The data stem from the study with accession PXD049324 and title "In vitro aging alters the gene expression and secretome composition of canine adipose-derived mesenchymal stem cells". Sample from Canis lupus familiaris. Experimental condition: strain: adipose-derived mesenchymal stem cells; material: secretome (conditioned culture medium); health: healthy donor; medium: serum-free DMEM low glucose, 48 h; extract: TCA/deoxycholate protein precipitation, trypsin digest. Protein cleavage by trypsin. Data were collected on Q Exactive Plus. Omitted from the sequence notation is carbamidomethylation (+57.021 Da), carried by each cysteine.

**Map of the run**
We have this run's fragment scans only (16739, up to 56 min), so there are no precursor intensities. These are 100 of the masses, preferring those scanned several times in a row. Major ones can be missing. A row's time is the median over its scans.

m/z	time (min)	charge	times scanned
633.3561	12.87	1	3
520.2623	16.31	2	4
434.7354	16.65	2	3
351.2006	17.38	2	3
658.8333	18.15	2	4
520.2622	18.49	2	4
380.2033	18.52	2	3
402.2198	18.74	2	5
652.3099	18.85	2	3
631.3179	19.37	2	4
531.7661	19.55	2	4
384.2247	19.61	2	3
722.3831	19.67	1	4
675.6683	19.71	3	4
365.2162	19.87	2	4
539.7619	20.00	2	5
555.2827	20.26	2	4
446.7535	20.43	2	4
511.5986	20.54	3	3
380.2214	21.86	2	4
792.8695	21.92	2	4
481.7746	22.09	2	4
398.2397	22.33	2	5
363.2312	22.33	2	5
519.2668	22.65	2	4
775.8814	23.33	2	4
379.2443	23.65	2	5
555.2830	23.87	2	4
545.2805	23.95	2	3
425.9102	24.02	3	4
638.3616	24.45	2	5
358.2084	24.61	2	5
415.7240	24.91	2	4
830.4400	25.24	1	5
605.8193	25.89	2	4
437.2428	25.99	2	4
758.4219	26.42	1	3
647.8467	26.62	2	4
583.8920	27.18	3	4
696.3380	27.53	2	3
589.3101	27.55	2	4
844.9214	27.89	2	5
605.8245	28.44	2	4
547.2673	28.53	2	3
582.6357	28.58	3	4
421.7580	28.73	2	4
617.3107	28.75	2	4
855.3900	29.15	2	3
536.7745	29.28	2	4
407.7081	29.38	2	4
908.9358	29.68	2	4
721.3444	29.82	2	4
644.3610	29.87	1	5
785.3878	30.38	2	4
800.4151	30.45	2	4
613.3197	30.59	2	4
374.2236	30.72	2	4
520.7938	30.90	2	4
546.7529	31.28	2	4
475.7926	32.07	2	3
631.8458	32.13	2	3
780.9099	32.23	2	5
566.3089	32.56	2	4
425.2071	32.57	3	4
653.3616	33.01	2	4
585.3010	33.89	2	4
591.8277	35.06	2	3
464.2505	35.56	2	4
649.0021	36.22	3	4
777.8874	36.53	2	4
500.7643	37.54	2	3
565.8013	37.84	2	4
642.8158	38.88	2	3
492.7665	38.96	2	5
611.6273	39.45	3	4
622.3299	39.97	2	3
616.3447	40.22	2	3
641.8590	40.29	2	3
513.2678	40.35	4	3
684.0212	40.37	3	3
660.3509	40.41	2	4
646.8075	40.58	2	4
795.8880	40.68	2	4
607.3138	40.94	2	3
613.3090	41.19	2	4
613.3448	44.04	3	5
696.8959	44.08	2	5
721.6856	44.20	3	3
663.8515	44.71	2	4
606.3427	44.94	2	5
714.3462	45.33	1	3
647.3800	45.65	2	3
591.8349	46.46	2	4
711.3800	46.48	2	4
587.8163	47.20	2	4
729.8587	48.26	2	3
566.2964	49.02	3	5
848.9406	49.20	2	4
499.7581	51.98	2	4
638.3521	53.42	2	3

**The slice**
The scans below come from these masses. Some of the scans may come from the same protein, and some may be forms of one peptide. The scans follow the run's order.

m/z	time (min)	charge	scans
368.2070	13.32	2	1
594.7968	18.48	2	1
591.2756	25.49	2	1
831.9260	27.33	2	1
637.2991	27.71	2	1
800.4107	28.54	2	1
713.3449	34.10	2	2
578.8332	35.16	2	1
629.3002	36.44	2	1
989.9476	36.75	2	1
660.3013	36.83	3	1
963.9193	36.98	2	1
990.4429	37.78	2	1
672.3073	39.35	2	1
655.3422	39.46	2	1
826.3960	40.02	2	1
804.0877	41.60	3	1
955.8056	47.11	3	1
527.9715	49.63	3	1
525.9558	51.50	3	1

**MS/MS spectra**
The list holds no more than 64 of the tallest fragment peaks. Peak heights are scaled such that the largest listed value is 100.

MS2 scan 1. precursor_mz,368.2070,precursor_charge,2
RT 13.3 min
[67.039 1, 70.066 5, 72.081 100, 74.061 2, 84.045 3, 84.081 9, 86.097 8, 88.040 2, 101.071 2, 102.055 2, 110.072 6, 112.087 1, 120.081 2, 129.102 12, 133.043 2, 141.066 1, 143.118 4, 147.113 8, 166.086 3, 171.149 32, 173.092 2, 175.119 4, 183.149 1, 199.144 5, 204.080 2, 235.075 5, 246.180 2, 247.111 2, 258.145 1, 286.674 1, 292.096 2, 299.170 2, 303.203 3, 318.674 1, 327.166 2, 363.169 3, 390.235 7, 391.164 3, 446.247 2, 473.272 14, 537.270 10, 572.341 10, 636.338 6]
First choice: VVM(+15.99)SGVK
ID confidence: 99%
Source protein: Lysyl oxidase homolog (LOXL2, A0A8I3NSB7)
Interpreted peaks: 72.081 (imm. V); 84.081 (imm. K-NH3); 129.102 (y1-H2O); 147.113 (y1); 171.149 (a2); 199.144 (b2); 235.075 (internal M(+15.99)S); 246.180 (y2); 247.111 (internal VM(+15.99)); 286.674 (y6-CH4SO++); 292.096 (internal M(+15.99)SG); 303.203 (y3); 318.674 (y6++); 390.235 (y4); 391.164 (internal VM(+15.99)SG); 473.272 (y5-CH4SO); 537.270 (y5); 572.341 (y6-CH4SO); 636.338 (y6)

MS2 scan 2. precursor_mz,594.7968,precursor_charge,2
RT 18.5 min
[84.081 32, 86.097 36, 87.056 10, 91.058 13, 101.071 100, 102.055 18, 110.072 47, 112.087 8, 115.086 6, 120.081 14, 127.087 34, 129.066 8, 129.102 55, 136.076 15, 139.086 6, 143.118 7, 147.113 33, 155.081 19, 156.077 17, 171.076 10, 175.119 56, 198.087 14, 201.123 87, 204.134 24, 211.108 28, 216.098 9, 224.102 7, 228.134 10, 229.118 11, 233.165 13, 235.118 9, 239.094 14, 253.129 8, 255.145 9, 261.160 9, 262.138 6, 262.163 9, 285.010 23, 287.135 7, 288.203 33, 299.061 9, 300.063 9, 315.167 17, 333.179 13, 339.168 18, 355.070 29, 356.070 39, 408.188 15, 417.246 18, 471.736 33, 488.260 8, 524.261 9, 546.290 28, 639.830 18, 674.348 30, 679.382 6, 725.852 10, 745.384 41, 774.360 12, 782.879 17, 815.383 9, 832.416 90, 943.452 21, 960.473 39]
First choice: EVQSAQEEIR
ID confidence: 99%
Source protein: Periplakin (PPL, A0A8I3P0I4)
Interpreted peaks: 86.097 (imm. L/I); 101.071 (imm. Q); 102.055 (a1); 112.087 (imm. R-NH3); 175.119 (y1); 198.087 (internal QS-H2O); 201.123 (a2); 211.108 (b2-H2O); 216.098 (internal QS); 228.134 (internal VQ); 229.118 (b2); 287.135 (internal QSA); 288.203 (y2); 315.167 (internal VQS); 339.168 (b3-H2O); 417.246 (y3); 471.736 (y8-H2O++); 546.290 (y4); 674.348 (y5); 745.384 (y6); 815.383 (y7-NH3); 832.416 (y7); 943.452 (y8-NH3); 960.473 (y8)

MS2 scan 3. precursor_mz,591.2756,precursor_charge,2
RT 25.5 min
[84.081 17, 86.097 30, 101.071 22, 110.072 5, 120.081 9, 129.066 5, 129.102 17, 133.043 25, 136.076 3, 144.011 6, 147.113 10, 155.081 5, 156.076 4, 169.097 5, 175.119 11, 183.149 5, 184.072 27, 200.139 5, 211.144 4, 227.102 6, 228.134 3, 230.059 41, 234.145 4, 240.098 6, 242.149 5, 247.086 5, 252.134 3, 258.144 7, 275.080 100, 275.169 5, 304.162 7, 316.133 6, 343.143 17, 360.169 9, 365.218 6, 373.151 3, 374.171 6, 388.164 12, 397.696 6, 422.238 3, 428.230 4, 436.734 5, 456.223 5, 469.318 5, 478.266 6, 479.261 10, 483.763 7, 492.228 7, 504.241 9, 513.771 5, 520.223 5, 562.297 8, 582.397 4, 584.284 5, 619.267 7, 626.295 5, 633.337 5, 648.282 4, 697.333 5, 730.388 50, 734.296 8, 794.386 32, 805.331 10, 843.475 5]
First choice: CNIPAM(+15.99)GFQK
ID confidence: 99%
Source protein: Lysyl oxidase homolog (LOXL2, A0A8I3NSB7)
Interpreted peaks: 84.081 (imm. K-NH3); 86.097 (imm. L/I); 101.071 (imm. Q); 120.081 (imm. F); 129.102 (y1-H2O); 133.043 (a1); 147.113 (y1); 247.086 (a2); 258.144 (y2-NH3); 275.080 (b2); 275.169 (y2); 316.133 (internal PAM(+15.99)); 360.169 (a3); 373.151 (internal PAM(+15.99)G); 388.164 (b3); 397.696 (y7++); 422.238 (y3); 479.261 (y4); 520.223 (internal PAM(+15.99)GF); 562.297 (y5-CH4SO); 626.295 (y5); 633.337 (y6-CH4SO); 648.282 (internal PAM(+15.99)GFQ); 697.333 (y6); 730.388 (y7-CH4SO); 794.386 (y7); 843.475 (y8-CH4SO)
Likely co-fragmented peptide: KIQVLQQQADDAEER (3+, m/z 590.97): 175.119 (y1); 304.162 (y2); 504.241 (y4); 582.397 (b5); 619.267 (y5); 734.296 (y6); 805.331 (y7)

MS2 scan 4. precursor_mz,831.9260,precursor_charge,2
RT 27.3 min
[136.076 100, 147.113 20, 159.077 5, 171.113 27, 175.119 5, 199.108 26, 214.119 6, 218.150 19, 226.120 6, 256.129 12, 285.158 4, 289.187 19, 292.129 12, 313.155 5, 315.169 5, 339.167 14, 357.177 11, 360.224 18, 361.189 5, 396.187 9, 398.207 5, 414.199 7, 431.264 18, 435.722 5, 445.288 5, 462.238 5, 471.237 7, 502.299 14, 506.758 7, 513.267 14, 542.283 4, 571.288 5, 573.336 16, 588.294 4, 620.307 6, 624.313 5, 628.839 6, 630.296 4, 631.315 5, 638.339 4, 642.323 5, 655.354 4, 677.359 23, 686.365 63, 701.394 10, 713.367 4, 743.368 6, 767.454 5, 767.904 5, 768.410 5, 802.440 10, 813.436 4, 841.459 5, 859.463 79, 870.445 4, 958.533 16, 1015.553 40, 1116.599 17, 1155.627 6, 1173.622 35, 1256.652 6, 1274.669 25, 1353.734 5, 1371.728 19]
First choice: AGYPTGTGVGTQAAAAAAK
ID confidence: 99%
Source protein: Elastin (ELN, A0A8P0SS84)
Interpreted peaks: 136.076 (imm. Y); 147.113 (y1); 159.077 (internal TG); 171.113 (internal PT-CO); 199.108 (internal PT); 214.119 (internal GVG); 218.150 (y2); 256.129 (internal PTG); 285.158 (internal AAAA); 289.187 (y3); 292.129 (b3); 315.169 (internal GTGV); 357.177 (internal PTGT); 360.224 (y4); 414.199 (internal PTGTG); 431.264 (y5); 502.299 (y6); 513.267 (internal PTGTGV); 573.336 (y7); 628.839 (y15-H2O++); 677.359 (y16-H2O++); 686.365 (y16++); 701.394 (y8); 767.904 (y17++); 768.410 (y17++ M+1); 802.440 (y9); 841.459 (y10-H2O); 859.463 (y10); 958.533 (y11); 1015.553 (y12); 1116.599 (y13); 1173.622 (y14); 1256.652 (y15-H2O); 1274.669 (y15); 1371.728 (y16)

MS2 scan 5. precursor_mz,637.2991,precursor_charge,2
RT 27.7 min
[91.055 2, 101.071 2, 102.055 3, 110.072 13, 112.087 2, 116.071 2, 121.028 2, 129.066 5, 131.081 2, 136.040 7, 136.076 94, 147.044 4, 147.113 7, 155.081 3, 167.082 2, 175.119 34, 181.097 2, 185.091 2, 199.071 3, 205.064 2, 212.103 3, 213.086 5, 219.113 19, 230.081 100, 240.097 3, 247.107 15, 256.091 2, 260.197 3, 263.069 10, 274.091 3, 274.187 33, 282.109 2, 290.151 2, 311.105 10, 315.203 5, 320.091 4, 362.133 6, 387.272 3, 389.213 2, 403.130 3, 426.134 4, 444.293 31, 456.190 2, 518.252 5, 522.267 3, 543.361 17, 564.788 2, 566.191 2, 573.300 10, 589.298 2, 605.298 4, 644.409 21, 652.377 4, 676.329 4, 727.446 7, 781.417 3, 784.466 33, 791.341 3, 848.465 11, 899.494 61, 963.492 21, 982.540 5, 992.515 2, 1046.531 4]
First choice: YM(+15.99)DGM(+15.99)TVGIVR
ID confidence: 99%
Source protein: Fibulin-1 (FBLN1, A0A8P0P8W2)
Interpreted peaks: 112.087 (imm. R-NH3); 136.076 (imm. Y); 175.119 (y1); 205.064 (internal GM(+15.99)); 247.107 (b2-CH4SO); 263.069 (internal M(+15.99)D); 274.187 (y2); 311.105 (b2); 320.091 (internal M(+15.99)DG); 362.133 (b3-CH4SO); 387.272 (y3); 426.134 (b3); 444.293 (y4); 543.361 (y5); 566.191 (b5-CH4SO); 605.298 (precursor-CH4SO++); 644.409 (y6); 727.446 (y7-CH4SO); 784.466 (y8-CH4SO); 848.465 (y8); 899.494 (y9-CH4SO); 963.492 (y9); 1046.531 (y10-CH4SO)

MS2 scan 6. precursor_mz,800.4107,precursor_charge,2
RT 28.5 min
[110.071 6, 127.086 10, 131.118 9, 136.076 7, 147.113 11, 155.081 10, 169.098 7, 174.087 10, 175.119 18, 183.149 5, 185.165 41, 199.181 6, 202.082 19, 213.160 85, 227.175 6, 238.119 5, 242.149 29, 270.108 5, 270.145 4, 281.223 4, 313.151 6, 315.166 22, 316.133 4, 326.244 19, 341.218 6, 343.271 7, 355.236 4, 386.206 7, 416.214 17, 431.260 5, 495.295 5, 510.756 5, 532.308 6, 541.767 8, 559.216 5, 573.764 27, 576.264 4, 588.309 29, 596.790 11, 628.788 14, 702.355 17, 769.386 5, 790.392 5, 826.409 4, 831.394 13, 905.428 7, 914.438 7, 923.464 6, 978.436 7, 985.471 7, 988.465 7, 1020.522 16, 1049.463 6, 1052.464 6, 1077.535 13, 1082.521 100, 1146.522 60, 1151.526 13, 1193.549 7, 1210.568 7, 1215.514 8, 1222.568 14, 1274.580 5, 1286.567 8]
First choice: VLLQPAM(+15.99)ENPSQTR
ID confidence: 99%
Source protein: Transcobalamin-2 (TCN2, A0A8C0TJF2)
Interpreted peaks: 175.119 (y1); 185.165 (a2); 213.160 (b2); 313.151 (internal PSQ); 316.133 (internal PAM(+15.99)); 326.244 (b3); 355.236 (internal LLQ); 541.767 (y10-CH4SO++); 559.216 (internal PAM(+15.99)EN); 573.764 (y10++); 588.309 (y5); 628.788 (y11-H2O++); 702.355 (y6); 831.394 (y7); 914.438 (y8-CH4SO); 978.436 (y8); 985.471 (y9-CH4SO); 1049.463 (y9); 1082.521 (y10-CH4SO); 1146.522 (y10); 1274.580 (y11)
Likely co-fragmented peptide: NSIAYM(+15.99)DEETGNLK (2+, m/z 800.86): 147.113 (y1); 202.082 (b2); 315.166 (b3); 386.206 (b4); 431.260 (y4); 532.308 (y5); 790.392 (y7); 1215.514 (y10)

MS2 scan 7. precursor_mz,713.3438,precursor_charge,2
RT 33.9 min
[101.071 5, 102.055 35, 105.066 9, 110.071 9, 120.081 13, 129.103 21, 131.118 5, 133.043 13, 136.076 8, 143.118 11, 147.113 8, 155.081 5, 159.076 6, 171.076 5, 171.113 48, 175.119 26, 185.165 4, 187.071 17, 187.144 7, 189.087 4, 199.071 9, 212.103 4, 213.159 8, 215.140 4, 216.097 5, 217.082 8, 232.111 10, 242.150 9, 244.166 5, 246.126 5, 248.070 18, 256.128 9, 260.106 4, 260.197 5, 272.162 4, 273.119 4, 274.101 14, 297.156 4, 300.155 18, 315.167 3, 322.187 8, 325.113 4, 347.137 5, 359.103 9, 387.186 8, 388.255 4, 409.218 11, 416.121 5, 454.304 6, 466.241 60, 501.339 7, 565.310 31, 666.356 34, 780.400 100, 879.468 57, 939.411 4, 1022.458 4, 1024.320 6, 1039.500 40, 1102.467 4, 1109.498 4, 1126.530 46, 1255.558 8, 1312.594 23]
First choice: LGESCVNTVGSFR
ID confidence: 99%
Source protein: Fibulin-1 (FBLN1, A0A8P0P8W2)
Interpreted peaks: 102.055 (imm. E); 120.081 (imm. F); 133.043 (imm. C(cam)); 143.118 (a2); 159.076 (internal GE-CO); 171.113 (b2); 175.119 (y1); 187.071 (internal GE); 189.087 (internal ES-CO); 199.071 (internal ES-H2O); 216.097 (internal NT); 217.082 (internal ES); 232.111 (internal CV-CO); 248.070 (internal SC); 260.106 (internal CV); 272.162 (a3); 274.101 (internal GES); 297.156 (internal VNT-H2O); 300.155 (b3); 315.167 (internal VNT); 322.187 (y2); 347.137 (internal SCV); 387.186 (b4); 409.218 (y3); 466.241 (y4); 565.310 (y5); 666.356 (y6); 780.400 (y7); 879.468 (y8); 1039.500 (y9); 1109.498 (y10-NH3); 1126.530 (y10); 1312.594 (y12)

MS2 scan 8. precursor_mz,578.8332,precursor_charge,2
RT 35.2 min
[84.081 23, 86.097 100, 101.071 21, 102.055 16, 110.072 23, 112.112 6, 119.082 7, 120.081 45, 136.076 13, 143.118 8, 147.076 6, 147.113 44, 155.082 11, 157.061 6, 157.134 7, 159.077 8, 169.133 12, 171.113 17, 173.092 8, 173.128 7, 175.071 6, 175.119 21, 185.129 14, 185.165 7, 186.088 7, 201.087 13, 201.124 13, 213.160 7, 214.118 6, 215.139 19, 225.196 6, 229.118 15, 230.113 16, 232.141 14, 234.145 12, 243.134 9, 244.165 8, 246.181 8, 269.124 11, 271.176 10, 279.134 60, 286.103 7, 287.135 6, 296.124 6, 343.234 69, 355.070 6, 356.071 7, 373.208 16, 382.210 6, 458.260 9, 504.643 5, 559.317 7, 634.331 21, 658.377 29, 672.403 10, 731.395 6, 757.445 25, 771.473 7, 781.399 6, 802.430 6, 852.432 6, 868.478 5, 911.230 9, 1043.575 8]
First choice: LGTQVSLDPVK
ID confidence: 99%
Source protein: Lysyl oxidase homolog (LOXL2, A0A8I3NSB7)
Interpreted peaks: 84.081 (imm. K-NH3); 86.097 (imm. L/I); 101.071 (imm. Q); 143.118 (a2); 147.113 (y1); 171.113 (b2); 244.165 (a3); 246.181 (y2); 269.124 (internal GTQ-H2O); 287.135 (internal GTQ); 343.234 (y3); 382.210 (b4-H2O); 458.260 (y4); 658.377 (y6); 757.445 (y7); 868.478 (y8-NH3); 1043.575 (y10)

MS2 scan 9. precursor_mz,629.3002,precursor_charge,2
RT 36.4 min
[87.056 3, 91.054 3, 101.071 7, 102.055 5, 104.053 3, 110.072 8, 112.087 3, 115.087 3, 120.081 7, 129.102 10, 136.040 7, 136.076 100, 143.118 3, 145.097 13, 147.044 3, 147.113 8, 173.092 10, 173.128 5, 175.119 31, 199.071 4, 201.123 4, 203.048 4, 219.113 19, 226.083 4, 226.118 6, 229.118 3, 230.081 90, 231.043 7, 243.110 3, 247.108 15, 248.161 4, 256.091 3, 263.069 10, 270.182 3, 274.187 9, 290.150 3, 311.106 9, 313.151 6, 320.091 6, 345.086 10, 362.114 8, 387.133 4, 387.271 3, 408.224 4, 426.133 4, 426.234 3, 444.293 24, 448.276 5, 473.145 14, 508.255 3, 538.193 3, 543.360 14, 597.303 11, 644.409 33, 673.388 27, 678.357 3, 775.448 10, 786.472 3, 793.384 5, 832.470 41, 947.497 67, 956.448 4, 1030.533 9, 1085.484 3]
Compared with scan 5, this peptide measures about 16.00 Da lighter. Shared peaks include that scan's b2, b3, y1, y2, y3, y4, y5 and y6. Moved by the same mass: that scan's y8 to 832.470, y9 to 947.497.
First choice: YM(+15.99)DGMTVGIVR
ID confidence: 99%
Source protein: Fibulin-1 (FBLN1, A0A8P0P8W2)
Interpreted peaks: 104.053 (imm. M); 112.087 (imm. R-NH3); 136.076 (imm. Y); 173.128 (internal TV-CO); 175.119 (y1); 201.123 (internal TV); 247.108 (b2-CH4SO); 263.069 (internal M(+15.99)D); 270.182 (internal VGI); 274.187 (y2); 311.106 (b2); 320.091 (internal M(+15.99)DG); 387.271 (y3); 408.224 (y8-NH3++); 426.133 (b3); 444.293 (y4); 543.360 (y5); 597.303 (precursor-CH4SO++); 644.409 (y6); 775.448 (y7); 832.470 (y8); 947.497 (y9); 1030.533 (y10-CH4SO)

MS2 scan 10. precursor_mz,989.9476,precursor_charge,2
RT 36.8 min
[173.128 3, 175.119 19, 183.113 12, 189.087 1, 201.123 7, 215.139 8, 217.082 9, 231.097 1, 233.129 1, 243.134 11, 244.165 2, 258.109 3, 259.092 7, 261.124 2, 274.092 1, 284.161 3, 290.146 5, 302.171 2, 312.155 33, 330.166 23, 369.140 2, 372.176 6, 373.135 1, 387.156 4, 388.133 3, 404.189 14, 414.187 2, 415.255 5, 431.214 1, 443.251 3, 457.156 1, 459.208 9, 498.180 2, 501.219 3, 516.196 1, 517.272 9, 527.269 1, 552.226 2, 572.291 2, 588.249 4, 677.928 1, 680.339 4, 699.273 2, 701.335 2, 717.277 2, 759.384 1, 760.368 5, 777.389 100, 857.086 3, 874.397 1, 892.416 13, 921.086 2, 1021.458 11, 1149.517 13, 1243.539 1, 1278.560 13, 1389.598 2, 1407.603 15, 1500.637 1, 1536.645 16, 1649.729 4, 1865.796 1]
First choice: ISEIEEEQEDPYLNDR
ID confidence: 99%
Source protein: Fibulin-1 (FBLN1, A0A8P0P8W2)
Interpreted peaks: 173.128 (a2); 175.119 (y1); 183.113 (b2-H2O); 189.087 (internal SE-CO); 201.123 (b2); 215.139 (internal EI-CO); 217.082 (internal SE); 231.097 (internal EE-CO); 233.129 (internal PY-CO); 243.134 (internal EI); 258.109 (internal EQ); 259.092 (internal EE); 261.124 (internal PY); 290.146 (y2); 302.171 (a3); 312.155 (b3-H2O); 330.166 (b3); 372.176 (internal EIE); 373.135 (internal QED); 388.133 (internal EEE); 404.189 (y3); 415.255 (a4); 443.251 (b4); 459.208 (internal SEIE); 501.219 (internal EIEE); 516.196 (internal EEEQ); 517.272 (y4); 572.291 (b5); 680.339 (y5); 701.335 (b6); 759.384 (y6-H2O); 760.368 (y6-NH3); 777.389 (y6); 874.397 (y7-H2O); 892.416 (y7); 1021.458 (y8); 1149.517 (y9); 1278.560 (y10); 1389.598 (y11-H2O); 1407.603 (y11); 1536.645 (y12); 1649.729 (y13); 1865.796 (y15)

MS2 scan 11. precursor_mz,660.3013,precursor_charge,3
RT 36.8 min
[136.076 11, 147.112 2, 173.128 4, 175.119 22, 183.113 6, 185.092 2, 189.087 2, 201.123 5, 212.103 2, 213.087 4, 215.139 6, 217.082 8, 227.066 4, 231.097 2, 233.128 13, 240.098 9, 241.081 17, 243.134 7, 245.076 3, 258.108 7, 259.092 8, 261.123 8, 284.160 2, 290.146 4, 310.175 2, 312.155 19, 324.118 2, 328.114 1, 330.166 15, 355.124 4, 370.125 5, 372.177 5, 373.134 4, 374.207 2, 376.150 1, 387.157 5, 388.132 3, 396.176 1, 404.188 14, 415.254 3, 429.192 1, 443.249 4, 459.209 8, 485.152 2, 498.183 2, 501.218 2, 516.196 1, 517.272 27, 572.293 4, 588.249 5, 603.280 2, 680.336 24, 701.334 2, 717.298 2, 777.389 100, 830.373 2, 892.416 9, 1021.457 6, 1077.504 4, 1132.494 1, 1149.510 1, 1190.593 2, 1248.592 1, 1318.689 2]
The same neutral mass as scan 10, in a different charge state and at about the same time. Recurring here: scan 10's y2, y3, y4, y5, y6, y7, y8 and y9.
First choice: ISEIEEEQEDPYLNDR
ID confidence: 99%
Source protein: Fibulin-1 (FBLN1, A0A8P0P8W2)
Interpreted peaks: 136.076 (imm. Y); 173.128 (a2); 175.119 (y1); 183.113 (b2-H2O); 185.092 (internal DP-CO); 189.087 (internal SE-CO); 201.123 (b2); 213.087 (internal DP); 215.139 (internal EI-CO); 217.082 (internal SE); 227.066 (internal ED-H2O); 231.097 (internal EE-CO); 233.128 (internal PY-CO); 240.098 (internal EQ-H2O); 241.081 (internal EE-H2O); 243.134 (internal EI); 245.076 (internal ED); 258.108 (internal EQ); 259.092 (internal EE); 261.123 (internal PY); 290.146 (y2); 312.155 (b3-H2O); 330.166 (b3); 355.124 (internal QED-H2O); 370.125 (internal EEE-H2O); 372.177 (internal EIE); 373.134 (internal QED); 374.207 (internal PYL); 376.150 (internal DPY); 388.132 (internal EEE); 404.188 (y3); 415.254 (a4); 443.249 (b4); 459.209 (internal SEIE); 501.218 (internal EIEE); 516.196 (internal EEEQ); 517.272 (y4); 572.293 (b5); 603.280 (internal PYLND); 680.336 (y5); 701.334 (b6); 777.389 (y6); 830.373 (b7); 892.416 (y7); 1021.457 (y8); 1132.494 (y9-NH3); 1149.510 (y9)

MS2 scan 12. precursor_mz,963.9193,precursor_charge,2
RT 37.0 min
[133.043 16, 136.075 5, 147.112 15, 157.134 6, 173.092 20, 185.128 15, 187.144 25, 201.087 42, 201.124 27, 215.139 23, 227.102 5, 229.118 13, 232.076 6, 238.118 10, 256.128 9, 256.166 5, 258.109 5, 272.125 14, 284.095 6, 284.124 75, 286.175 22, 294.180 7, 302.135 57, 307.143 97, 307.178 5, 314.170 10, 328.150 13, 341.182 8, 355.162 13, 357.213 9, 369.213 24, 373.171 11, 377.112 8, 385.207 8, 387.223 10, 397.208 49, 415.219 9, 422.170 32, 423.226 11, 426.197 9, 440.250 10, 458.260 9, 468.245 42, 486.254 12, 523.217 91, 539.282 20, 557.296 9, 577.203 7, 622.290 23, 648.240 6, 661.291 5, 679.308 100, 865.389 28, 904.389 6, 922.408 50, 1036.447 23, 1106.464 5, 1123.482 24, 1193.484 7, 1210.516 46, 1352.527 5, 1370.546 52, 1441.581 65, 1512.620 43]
First choice: EATLAACSSNGWGVTDCK
ID confidence: 99%
Source protein: Lysyl oxidase homolog (LOXL2, A0A8I3NSB7)
Interpreted peaks: 133.043 (imm. C(cam)); 147.112 (y1); 157.134 (internal LA-CO); 173.092 (a2); 185.128 (internal LA); 187.144 (internal TL-CO); 201.087 (b2); 201.124 (internal VT); 215.139 (internal TL); 232.076 (internal AC); 256.166 (internal LAA); 284.124 (b3-H2O); 286.175 (internal ATL); 302.135 (b3); 307.143 (y2); 357.213 (internal ATLA); 373.171 (internal GVTD); 377.112 (internal TDC); 387.223 (a4); 397.208 (b4-H2O); 415.219 (b4); 422.170 (y3); 458.260 (a5); 468.245 (b5-H2O); 486.254 (b5); 523.217 (y4); 539.282 (b6-H2O); 557.296 (b6); 622.290 (y5); 661.291 (y6-H2O); 679.308 (y6); 865.389 (y7); 904.389 (y8-H2O); 922.408 (y8); 1036.447 (y9); 1106.464 (y10-NH3); 1123.482 (y10); 1193.484 (y11-NH3); 1210.516 (y11); 1352.527 (y12-H2O); 1370.546 (y12); 1441.581 (y13); 1512.620 (y14)

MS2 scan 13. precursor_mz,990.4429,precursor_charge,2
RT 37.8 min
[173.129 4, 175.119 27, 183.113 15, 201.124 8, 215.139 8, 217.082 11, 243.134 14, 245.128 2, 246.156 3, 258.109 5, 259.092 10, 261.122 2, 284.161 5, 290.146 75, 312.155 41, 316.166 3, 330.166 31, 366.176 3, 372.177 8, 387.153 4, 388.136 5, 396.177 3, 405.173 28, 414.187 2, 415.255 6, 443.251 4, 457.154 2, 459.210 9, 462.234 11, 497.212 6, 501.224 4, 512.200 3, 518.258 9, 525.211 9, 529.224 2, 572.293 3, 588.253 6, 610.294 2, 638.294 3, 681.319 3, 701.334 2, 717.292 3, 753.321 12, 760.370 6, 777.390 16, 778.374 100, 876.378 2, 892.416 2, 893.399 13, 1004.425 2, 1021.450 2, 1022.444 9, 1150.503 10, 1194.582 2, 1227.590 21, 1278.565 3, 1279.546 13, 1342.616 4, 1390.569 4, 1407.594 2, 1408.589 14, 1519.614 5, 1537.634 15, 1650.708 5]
Compared with scan 11, the neutral mass is about 0.99 Da heavier. Shared peaks include scan 11's b2, b3, b4, b5, b6, y1 and y2. Moved by the same mass: that scan's y3 to 405.173, y4 to 518.258, y5 to 681.319, y6 to 778.374, y7 to 893.399.
First choice: ISEIEEEQEDPYLN(+0.98)DR
ID confidence: 99%
Source protein: Fibulin-1 (FBLN1, A0A8P0P8W2)
Interpreted peaks: 173.129 (a2); 175.119 (y1); 183.113 (b2-H2O); 201.124 (b2); 215.139 (internal EI-CO); 217.082 (internal SE); 243.134 (internal EI); 258.109 (internal EQ); 259.092 (internal EE); 261.122 (internal PY); 290.146 (y2); 312.155 (b3-H2O); 330.166 (b3); 372.177 (internal EIE); 387.153 (internal EEQ); 388.136 (internal EEE); 405.173 (y3); 415.255 (a4); 443.251 (b4); 459.210 (internal SEIE); 518.258 (y4); 572.293 (b5); 681.319 (y5); 701.334 (b6); 760.370 (y6-H2O); 778.374 (y6); 876.378 (y7-NH3); 893.399 (y7); 1004.425 (y8-H2O); 1022.444 (y8); 1150.503 (y9); 1279.546 (y10); 1390.569 (y11-H2O); 1408.589 (y11); 1519.614 (y12-H2O); 1537.634 (y12); 1650.708 (y13)

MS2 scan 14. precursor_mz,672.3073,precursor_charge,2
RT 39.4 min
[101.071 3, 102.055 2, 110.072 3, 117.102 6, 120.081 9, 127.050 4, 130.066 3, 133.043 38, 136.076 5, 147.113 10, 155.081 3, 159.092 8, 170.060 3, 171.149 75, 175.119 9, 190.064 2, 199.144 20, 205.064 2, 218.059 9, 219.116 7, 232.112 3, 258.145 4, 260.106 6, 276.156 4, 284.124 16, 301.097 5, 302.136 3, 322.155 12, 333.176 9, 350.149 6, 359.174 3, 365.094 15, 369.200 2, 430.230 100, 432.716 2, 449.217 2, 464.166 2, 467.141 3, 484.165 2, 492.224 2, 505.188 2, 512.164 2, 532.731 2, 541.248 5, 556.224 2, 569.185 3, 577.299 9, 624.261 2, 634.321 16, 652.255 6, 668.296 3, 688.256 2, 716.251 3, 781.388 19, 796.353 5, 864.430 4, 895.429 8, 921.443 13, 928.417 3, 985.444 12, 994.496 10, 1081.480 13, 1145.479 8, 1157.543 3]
First choice: VVCGM(+15.99)FGFPGEK
ID confidence: 99%
Source protein: Lysyl oxidase homolog (LOXL2, A0A8I3NSB7)
Interpreted peaks: 102.055 (imm. E); 120.081 (imm. F); 133.043 (imm. C(cam)); 147.113 (y1); 155.081 (internal PG); 171.149 (a2); 190.064 (internal CG-CO); 199.144 (b2); 205.064 (internal GM(+15.99)); 218.059 (internal CG); 232.112 (internal VC-CO); 258.145 (y2-H2O); 260.106 (internal VC); 276.156 (y2); 284.124 (internal PGE); 333.176 (y3); 359.174 (b3); 365.094 (internal CGM(+15.99)); 430.230 (y4); 449.217 (internal FGFP); 464.166 (internal VCGM(+15.99)); 512.164 (internal CGM(+15.99)F); 577.299 (y5); 634.321 (y6); 781.388 (y7); 864.430 (y8-CH4SO); 921.443 (y9-CH4SO); 928.417 (y8); 985.444 (y9); 1081.480 (y10-CH4SO); 1145.479 (y10)

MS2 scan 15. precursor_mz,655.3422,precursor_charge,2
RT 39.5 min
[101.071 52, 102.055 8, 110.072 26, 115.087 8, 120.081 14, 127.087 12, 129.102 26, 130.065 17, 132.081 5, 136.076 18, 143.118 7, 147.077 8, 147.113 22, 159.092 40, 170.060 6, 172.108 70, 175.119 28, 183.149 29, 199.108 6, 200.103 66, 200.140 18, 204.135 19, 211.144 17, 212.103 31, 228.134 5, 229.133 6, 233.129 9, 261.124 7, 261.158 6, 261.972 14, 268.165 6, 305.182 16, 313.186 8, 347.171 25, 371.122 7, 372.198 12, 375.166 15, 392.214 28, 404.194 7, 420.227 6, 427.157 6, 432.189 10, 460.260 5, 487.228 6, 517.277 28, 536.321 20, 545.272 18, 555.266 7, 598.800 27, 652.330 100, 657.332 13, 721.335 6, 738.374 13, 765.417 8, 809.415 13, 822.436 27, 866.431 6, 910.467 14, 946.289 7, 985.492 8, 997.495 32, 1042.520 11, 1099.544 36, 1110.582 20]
First choice: LPGGYGLPYSTGK
ID confidence: 99%
Source protein: Elastin (ELN, A0A8P0SS84)
Interpreted peaks: 129.102 (y1-H2O); 136.076 (imm. Y); 147.113 (y1); 183.149 (a2); 204.135 (y2); 211.144 (b2); 212.103 (internal PGG); 268.165 (b3); 305.182 (y3); 375.166 (internal PGGY); 392.214 (y4); 432.189 (internal PGGYG); 517.277 (a6); 545.272 (b6); 598.800 (y12++); 652.330 (y6); 765.417 (y7); 822.436 (y8); 985.492 (y9); 1042.520 (y10); 1099.544 (y11)

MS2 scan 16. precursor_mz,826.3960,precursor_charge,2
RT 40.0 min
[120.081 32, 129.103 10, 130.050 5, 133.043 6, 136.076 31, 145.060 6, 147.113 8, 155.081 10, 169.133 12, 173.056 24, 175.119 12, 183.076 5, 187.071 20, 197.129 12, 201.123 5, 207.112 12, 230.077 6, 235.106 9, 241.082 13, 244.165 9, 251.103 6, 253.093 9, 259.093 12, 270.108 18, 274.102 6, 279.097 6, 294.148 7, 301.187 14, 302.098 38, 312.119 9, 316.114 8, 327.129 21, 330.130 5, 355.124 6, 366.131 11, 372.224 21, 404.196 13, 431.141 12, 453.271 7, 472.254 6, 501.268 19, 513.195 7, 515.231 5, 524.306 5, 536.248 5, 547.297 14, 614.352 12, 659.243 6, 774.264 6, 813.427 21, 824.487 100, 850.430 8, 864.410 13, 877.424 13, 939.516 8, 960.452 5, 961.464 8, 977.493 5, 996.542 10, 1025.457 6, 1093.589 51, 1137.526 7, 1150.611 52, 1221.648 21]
First choice: DGEEAGPGDPLLEAGPK
ID confidence: 99%
Source protein: Hsp90 co-chaperone Cdc37 (CDC37, A0A8C0T995)
Interpreted peaks: 129.103 (y1-H2O); 145.060 (a2); 147.113 (y1); 155.081 (internal GP); 173.056 (b2); 187.071 (internal GE); 241.082 (internal EE-H2O); 244.165 (y2); 259.093 (internal EE); 270.108 (internal PGD); 274.102 (a3); 301.187 (y3); 302.098 (b3); 312.119 (internal EEA-H2O); 316.114 (internal GEE); 327.129 (internal GPGD); 330.130 (internal EEA); 372.224 (y4); 431.141 (b4); 453.271 (internal PLLE); 501.268 (y5); 524.306 (internal PLLEA); 547.297 (y11++); 614.352 (y6); 824.487 (y8); 939.516 (y9); 996.542 (y10); 1093.589 (y11); 1150.611 (y12); 1221.648 (y13)

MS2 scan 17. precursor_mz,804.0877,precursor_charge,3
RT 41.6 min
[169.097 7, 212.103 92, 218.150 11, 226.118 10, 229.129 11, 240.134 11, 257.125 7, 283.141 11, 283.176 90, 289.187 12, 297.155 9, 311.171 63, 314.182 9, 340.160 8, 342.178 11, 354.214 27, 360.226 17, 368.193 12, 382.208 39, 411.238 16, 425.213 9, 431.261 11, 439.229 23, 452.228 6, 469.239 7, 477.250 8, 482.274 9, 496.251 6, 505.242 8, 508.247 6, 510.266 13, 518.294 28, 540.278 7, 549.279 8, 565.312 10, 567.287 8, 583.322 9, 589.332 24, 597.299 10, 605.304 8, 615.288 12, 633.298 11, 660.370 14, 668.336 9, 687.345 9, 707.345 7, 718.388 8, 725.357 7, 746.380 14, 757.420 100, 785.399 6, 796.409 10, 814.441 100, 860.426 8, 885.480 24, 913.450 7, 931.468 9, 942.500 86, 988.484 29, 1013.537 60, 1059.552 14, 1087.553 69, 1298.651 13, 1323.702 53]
First choice: YGAGGVGALGGAGVPGGVAGAGPAASAAAAK
ID confidence: 99%
Source protein: Elastin (ELN, A0A8P0SS84)
Interpreted peaks: 169.097 (internal PA); 212.103 (internal PGG); 218.150 (y2); 226.118 (internal AGP); 240.134 (internal PAA); 257.125 (internal AGAG); 283.141 (internal GAGP); 289.187 (y3); 297.155 (internal AGPA); 311.171 (internal GVPG); 360.226 (y4); 382.208 (internal PGGVA); 431.261 (y5); 439.229 (internal PGGVAG); 469.239 (internal PAASAA); 505.242 (b6); 518.294 (y6); 589.332 (y7); 605.304 (a8); 615.288 (b8-H2O); 633.298 (b8); 660.370 (y8); 718.388 (a9); 746.380 (b9); 757.420 (y9); 785.399 (b10-H2O); 814.441 (y10); 860.426 (b11); 885.480 (y11); 913.450 (b12-H2O); 931.468 (b12); 942.500 (y12); 988.484 (b13); 1013.537 (y13); 1059.552 (a14); 1087.553 (b14); 1298.651 (b17); 1323.702 (y17)

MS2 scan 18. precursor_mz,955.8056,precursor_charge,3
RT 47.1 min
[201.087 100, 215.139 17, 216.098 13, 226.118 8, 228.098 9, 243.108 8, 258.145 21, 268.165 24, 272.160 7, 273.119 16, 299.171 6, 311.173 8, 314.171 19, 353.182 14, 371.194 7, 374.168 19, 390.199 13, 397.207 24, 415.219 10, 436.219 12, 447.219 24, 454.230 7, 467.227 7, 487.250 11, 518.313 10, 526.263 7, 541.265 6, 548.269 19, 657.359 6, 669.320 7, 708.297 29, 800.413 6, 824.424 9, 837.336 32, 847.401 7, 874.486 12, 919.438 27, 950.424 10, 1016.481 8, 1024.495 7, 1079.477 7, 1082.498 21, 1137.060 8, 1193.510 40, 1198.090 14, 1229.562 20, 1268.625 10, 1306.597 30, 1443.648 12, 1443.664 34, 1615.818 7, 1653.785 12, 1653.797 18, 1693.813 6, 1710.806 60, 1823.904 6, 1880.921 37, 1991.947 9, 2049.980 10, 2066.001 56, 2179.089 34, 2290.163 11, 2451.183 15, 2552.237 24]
First choice: EAITGSQLGQGIGPIHLNEIECTGNEK
ID confidence: 99%
Source protein: Lysyl oxidase homolog (LOXL2, A0A8I3NSB7)
Interpreted peaks: 201.087 (b2); 215.139 (internal IT); 216.098 (internal SQ); 243.108 (internal GQG); 258.145 (y2-H2O); 268.165 (internal IGP); 272.160 (internal ITG); 273.119 (internal GSQ); 299.171 (internal QLG); 314.171 (b3); 374.168 (internal TGSQ); 390.199 (y3); 397.207 (b4-H2O); 415.219 (b4); 447.219 (y4); 454.230 (b5-H2O); 541.265 (b6-H2O); 548.269 (y5); 669.320 (b7-H2O); 708.297 (y6); 800.413 (b8); 837.336 (y7); 847.401 (y15-NH3++); 950.424 (y8); 1024.495 (b11-H2O); 1079.477 (y9); 1193.510 (y10); 1306.597 (y11); 1443.648 (y12); 1653.785 (y14); 1710.806 (y15); 1823.904 (y16); 1880.921 (y17); 1991.947 (y18-NH3); 2066.001 (y19); 2179.089 (y20); 2451.183 (y23); 2552.237 (y24)

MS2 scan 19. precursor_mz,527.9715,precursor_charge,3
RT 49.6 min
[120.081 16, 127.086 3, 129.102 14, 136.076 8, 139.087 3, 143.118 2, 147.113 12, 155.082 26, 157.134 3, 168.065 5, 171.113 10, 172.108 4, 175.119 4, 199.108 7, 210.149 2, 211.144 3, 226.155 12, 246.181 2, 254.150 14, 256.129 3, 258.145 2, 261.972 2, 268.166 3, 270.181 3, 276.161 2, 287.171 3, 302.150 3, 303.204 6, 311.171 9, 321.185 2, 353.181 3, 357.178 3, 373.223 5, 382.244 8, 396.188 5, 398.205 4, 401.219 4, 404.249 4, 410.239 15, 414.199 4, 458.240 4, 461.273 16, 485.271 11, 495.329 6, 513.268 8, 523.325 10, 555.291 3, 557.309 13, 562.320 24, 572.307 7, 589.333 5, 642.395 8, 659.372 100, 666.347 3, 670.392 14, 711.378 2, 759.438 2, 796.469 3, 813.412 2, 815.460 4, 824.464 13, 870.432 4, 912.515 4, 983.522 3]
First choice: FPGVGVLPGVPTGTGVK
ID confidence: 99%
Source protein: Elastin (ELN, A0A8P0SS84)
Interpreted peaks: 120.081 (imm. F); 127.086 (internal PG-CO); 129.102 (y1-H2O); 147.113 (y1); 155.082 (internal PG); 171.113 (internal PT-CO); 199.108 (internal PT); 211.144 (internal LP); 246.181 (y2); 254.150 (internal PGV); 256.129 (internal PTG); 258.145 (internal TGV); 268.166 (internal LPG); 270.181 (internal GVL); 302.150 (b3); 303.204 (y3); 311.171 (internal PGVG); 321.185 (y7-H2O++); 357.178 (internal PTGT); 373.223 (a4); 401.219 (b4); 404.249 (y4); 410.239 (internal PGVGV); 414.199 (internal PTGTG); 458.240 (b5); 461.273 (y5); 513.268 (internal PTGTGV); 523.325 (internal PGVGVL); 557.309 (b6); 562.320 (y6); 642.395 (a7); 659.372 (y7); 670.392 (b7); 796.469 (a9); 815.460 (y9); 824.464 (b9); 912.515 (y10)

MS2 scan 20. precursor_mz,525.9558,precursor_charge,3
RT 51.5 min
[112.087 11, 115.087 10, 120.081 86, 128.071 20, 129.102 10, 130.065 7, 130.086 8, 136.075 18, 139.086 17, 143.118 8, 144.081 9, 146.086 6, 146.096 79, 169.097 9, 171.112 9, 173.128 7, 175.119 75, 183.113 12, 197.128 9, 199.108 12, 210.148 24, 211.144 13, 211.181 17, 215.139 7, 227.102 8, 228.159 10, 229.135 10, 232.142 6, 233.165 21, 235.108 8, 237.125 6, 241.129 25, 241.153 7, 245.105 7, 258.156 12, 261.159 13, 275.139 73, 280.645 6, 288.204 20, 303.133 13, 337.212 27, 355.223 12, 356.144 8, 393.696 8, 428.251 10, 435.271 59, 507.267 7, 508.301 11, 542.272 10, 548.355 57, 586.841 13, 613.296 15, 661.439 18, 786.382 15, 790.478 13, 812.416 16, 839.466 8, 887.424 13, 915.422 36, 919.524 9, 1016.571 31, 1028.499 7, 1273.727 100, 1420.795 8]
First choice: (+26.02)-EFTRPEEIIFLR
ID confidence: 85%
Source protein: Fibulin-1 (FBLN1, A0A8P0P8W2)
Interpreted peaks: 112.087 (imm. R-NH3); 120.081 (imm. F); 128.071 (a1); 175.119 (y1); 199.108 (internal PE-CO); 227.102 (internal PE); 233.165 (internal IF-CO); 258.156 (internal TR); 261.159 (internal IF); 275.139 (a2); 280.645 (b4++); 288.204 (y2); 303.133 (b2); 356.144 (internal PEE); 393.696 (b6++); 435.271 (y3); 542.272 (b4-H2O); 548.355 (y4); 586.841 (y9++); 661.439 (y5); 786.382 (b6); 790.478 (y6); 887.424 (a7); 915.422 (b7); 919.524 (y7); 1016.571 (y8); 1028.499 (b8); 1273.727 (y10); 1420.795 (y11)

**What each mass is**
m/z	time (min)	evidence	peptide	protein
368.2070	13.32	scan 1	VVM(+15.99)SGVK	LOXL2
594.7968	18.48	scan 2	EVQSAQEEIR	PPL
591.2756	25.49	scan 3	CNIPAM(+15.99)GFQK	LOXL2
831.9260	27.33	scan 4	AGYPTGTGVGTQAAAAAAK	ELN
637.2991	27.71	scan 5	YM(+15.99)DGM(+15.99)TVGIVR	FBLN1
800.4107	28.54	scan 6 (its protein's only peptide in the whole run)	VLLQPAM(+15.99)ENPSQTR	TCN2 (rests on one peptide)
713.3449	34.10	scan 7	LGESCVNTVGSFR	FBLN1
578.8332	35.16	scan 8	LGTQVSLDPVK	LOXL2
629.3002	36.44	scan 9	YM(+15.99)DGMTVGIVR	FBLN1
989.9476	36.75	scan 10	ISEIEEEQEDPYLNDR	FBLN1
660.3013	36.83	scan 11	ISEIEEEQEDPYLNDR	FBLN1
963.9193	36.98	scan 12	EATLAACSSNGWGVTDCK	LOXL2
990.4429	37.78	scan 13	ISEIEEEQEDPYLN(+0.98)DR	FBLN1
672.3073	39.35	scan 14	VVCGM(+15.99)FGFPGEK	LOXL2
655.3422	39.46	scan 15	LPGGYGLPYSTGK	ELN
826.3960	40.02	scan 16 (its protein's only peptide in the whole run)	DGEEAGPGDPLLEAGPK	CDC37 (rests on one peptide)
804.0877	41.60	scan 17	YGAGGVGALGGAGVPGGVAGAGPAASAAAAK	ELN
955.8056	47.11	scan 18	EAITGSQLGQGIGPIHLNEIECTGNEK	LOXL2
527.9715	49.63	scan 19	FPGVGVLPGVPTGTGVK	ELN
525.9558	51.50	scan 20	(+26.02)-EFTRPEEIIFLR	FBLN1

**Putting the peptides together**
- Scans 1, 3, 8, 12, 14 and 18: 6 peptides of Lysyl oxidase homolog (LOXL2, A0A8I3NSB7). These scans cover residues 132-149, 229-240, 277-287, 374-400, 424-433 and 504-510 of its 786 residues.
- Scans 4, 15, 17 and 19: 4 peptides of Elastin (ELN, A0A8P0SS84). These scans cover residues 189-205, 242-254, 271-289 and 630-660 of its 763 residues.
- Scans 5, 7, 9, 10, 11, 13 and 20: 4 peptides of Fibulin-1 (FBLN1, A0A8P0P8W2). These scans cover residues 223-238, 288-300, 667-678 and 710-720 of its 762 residues.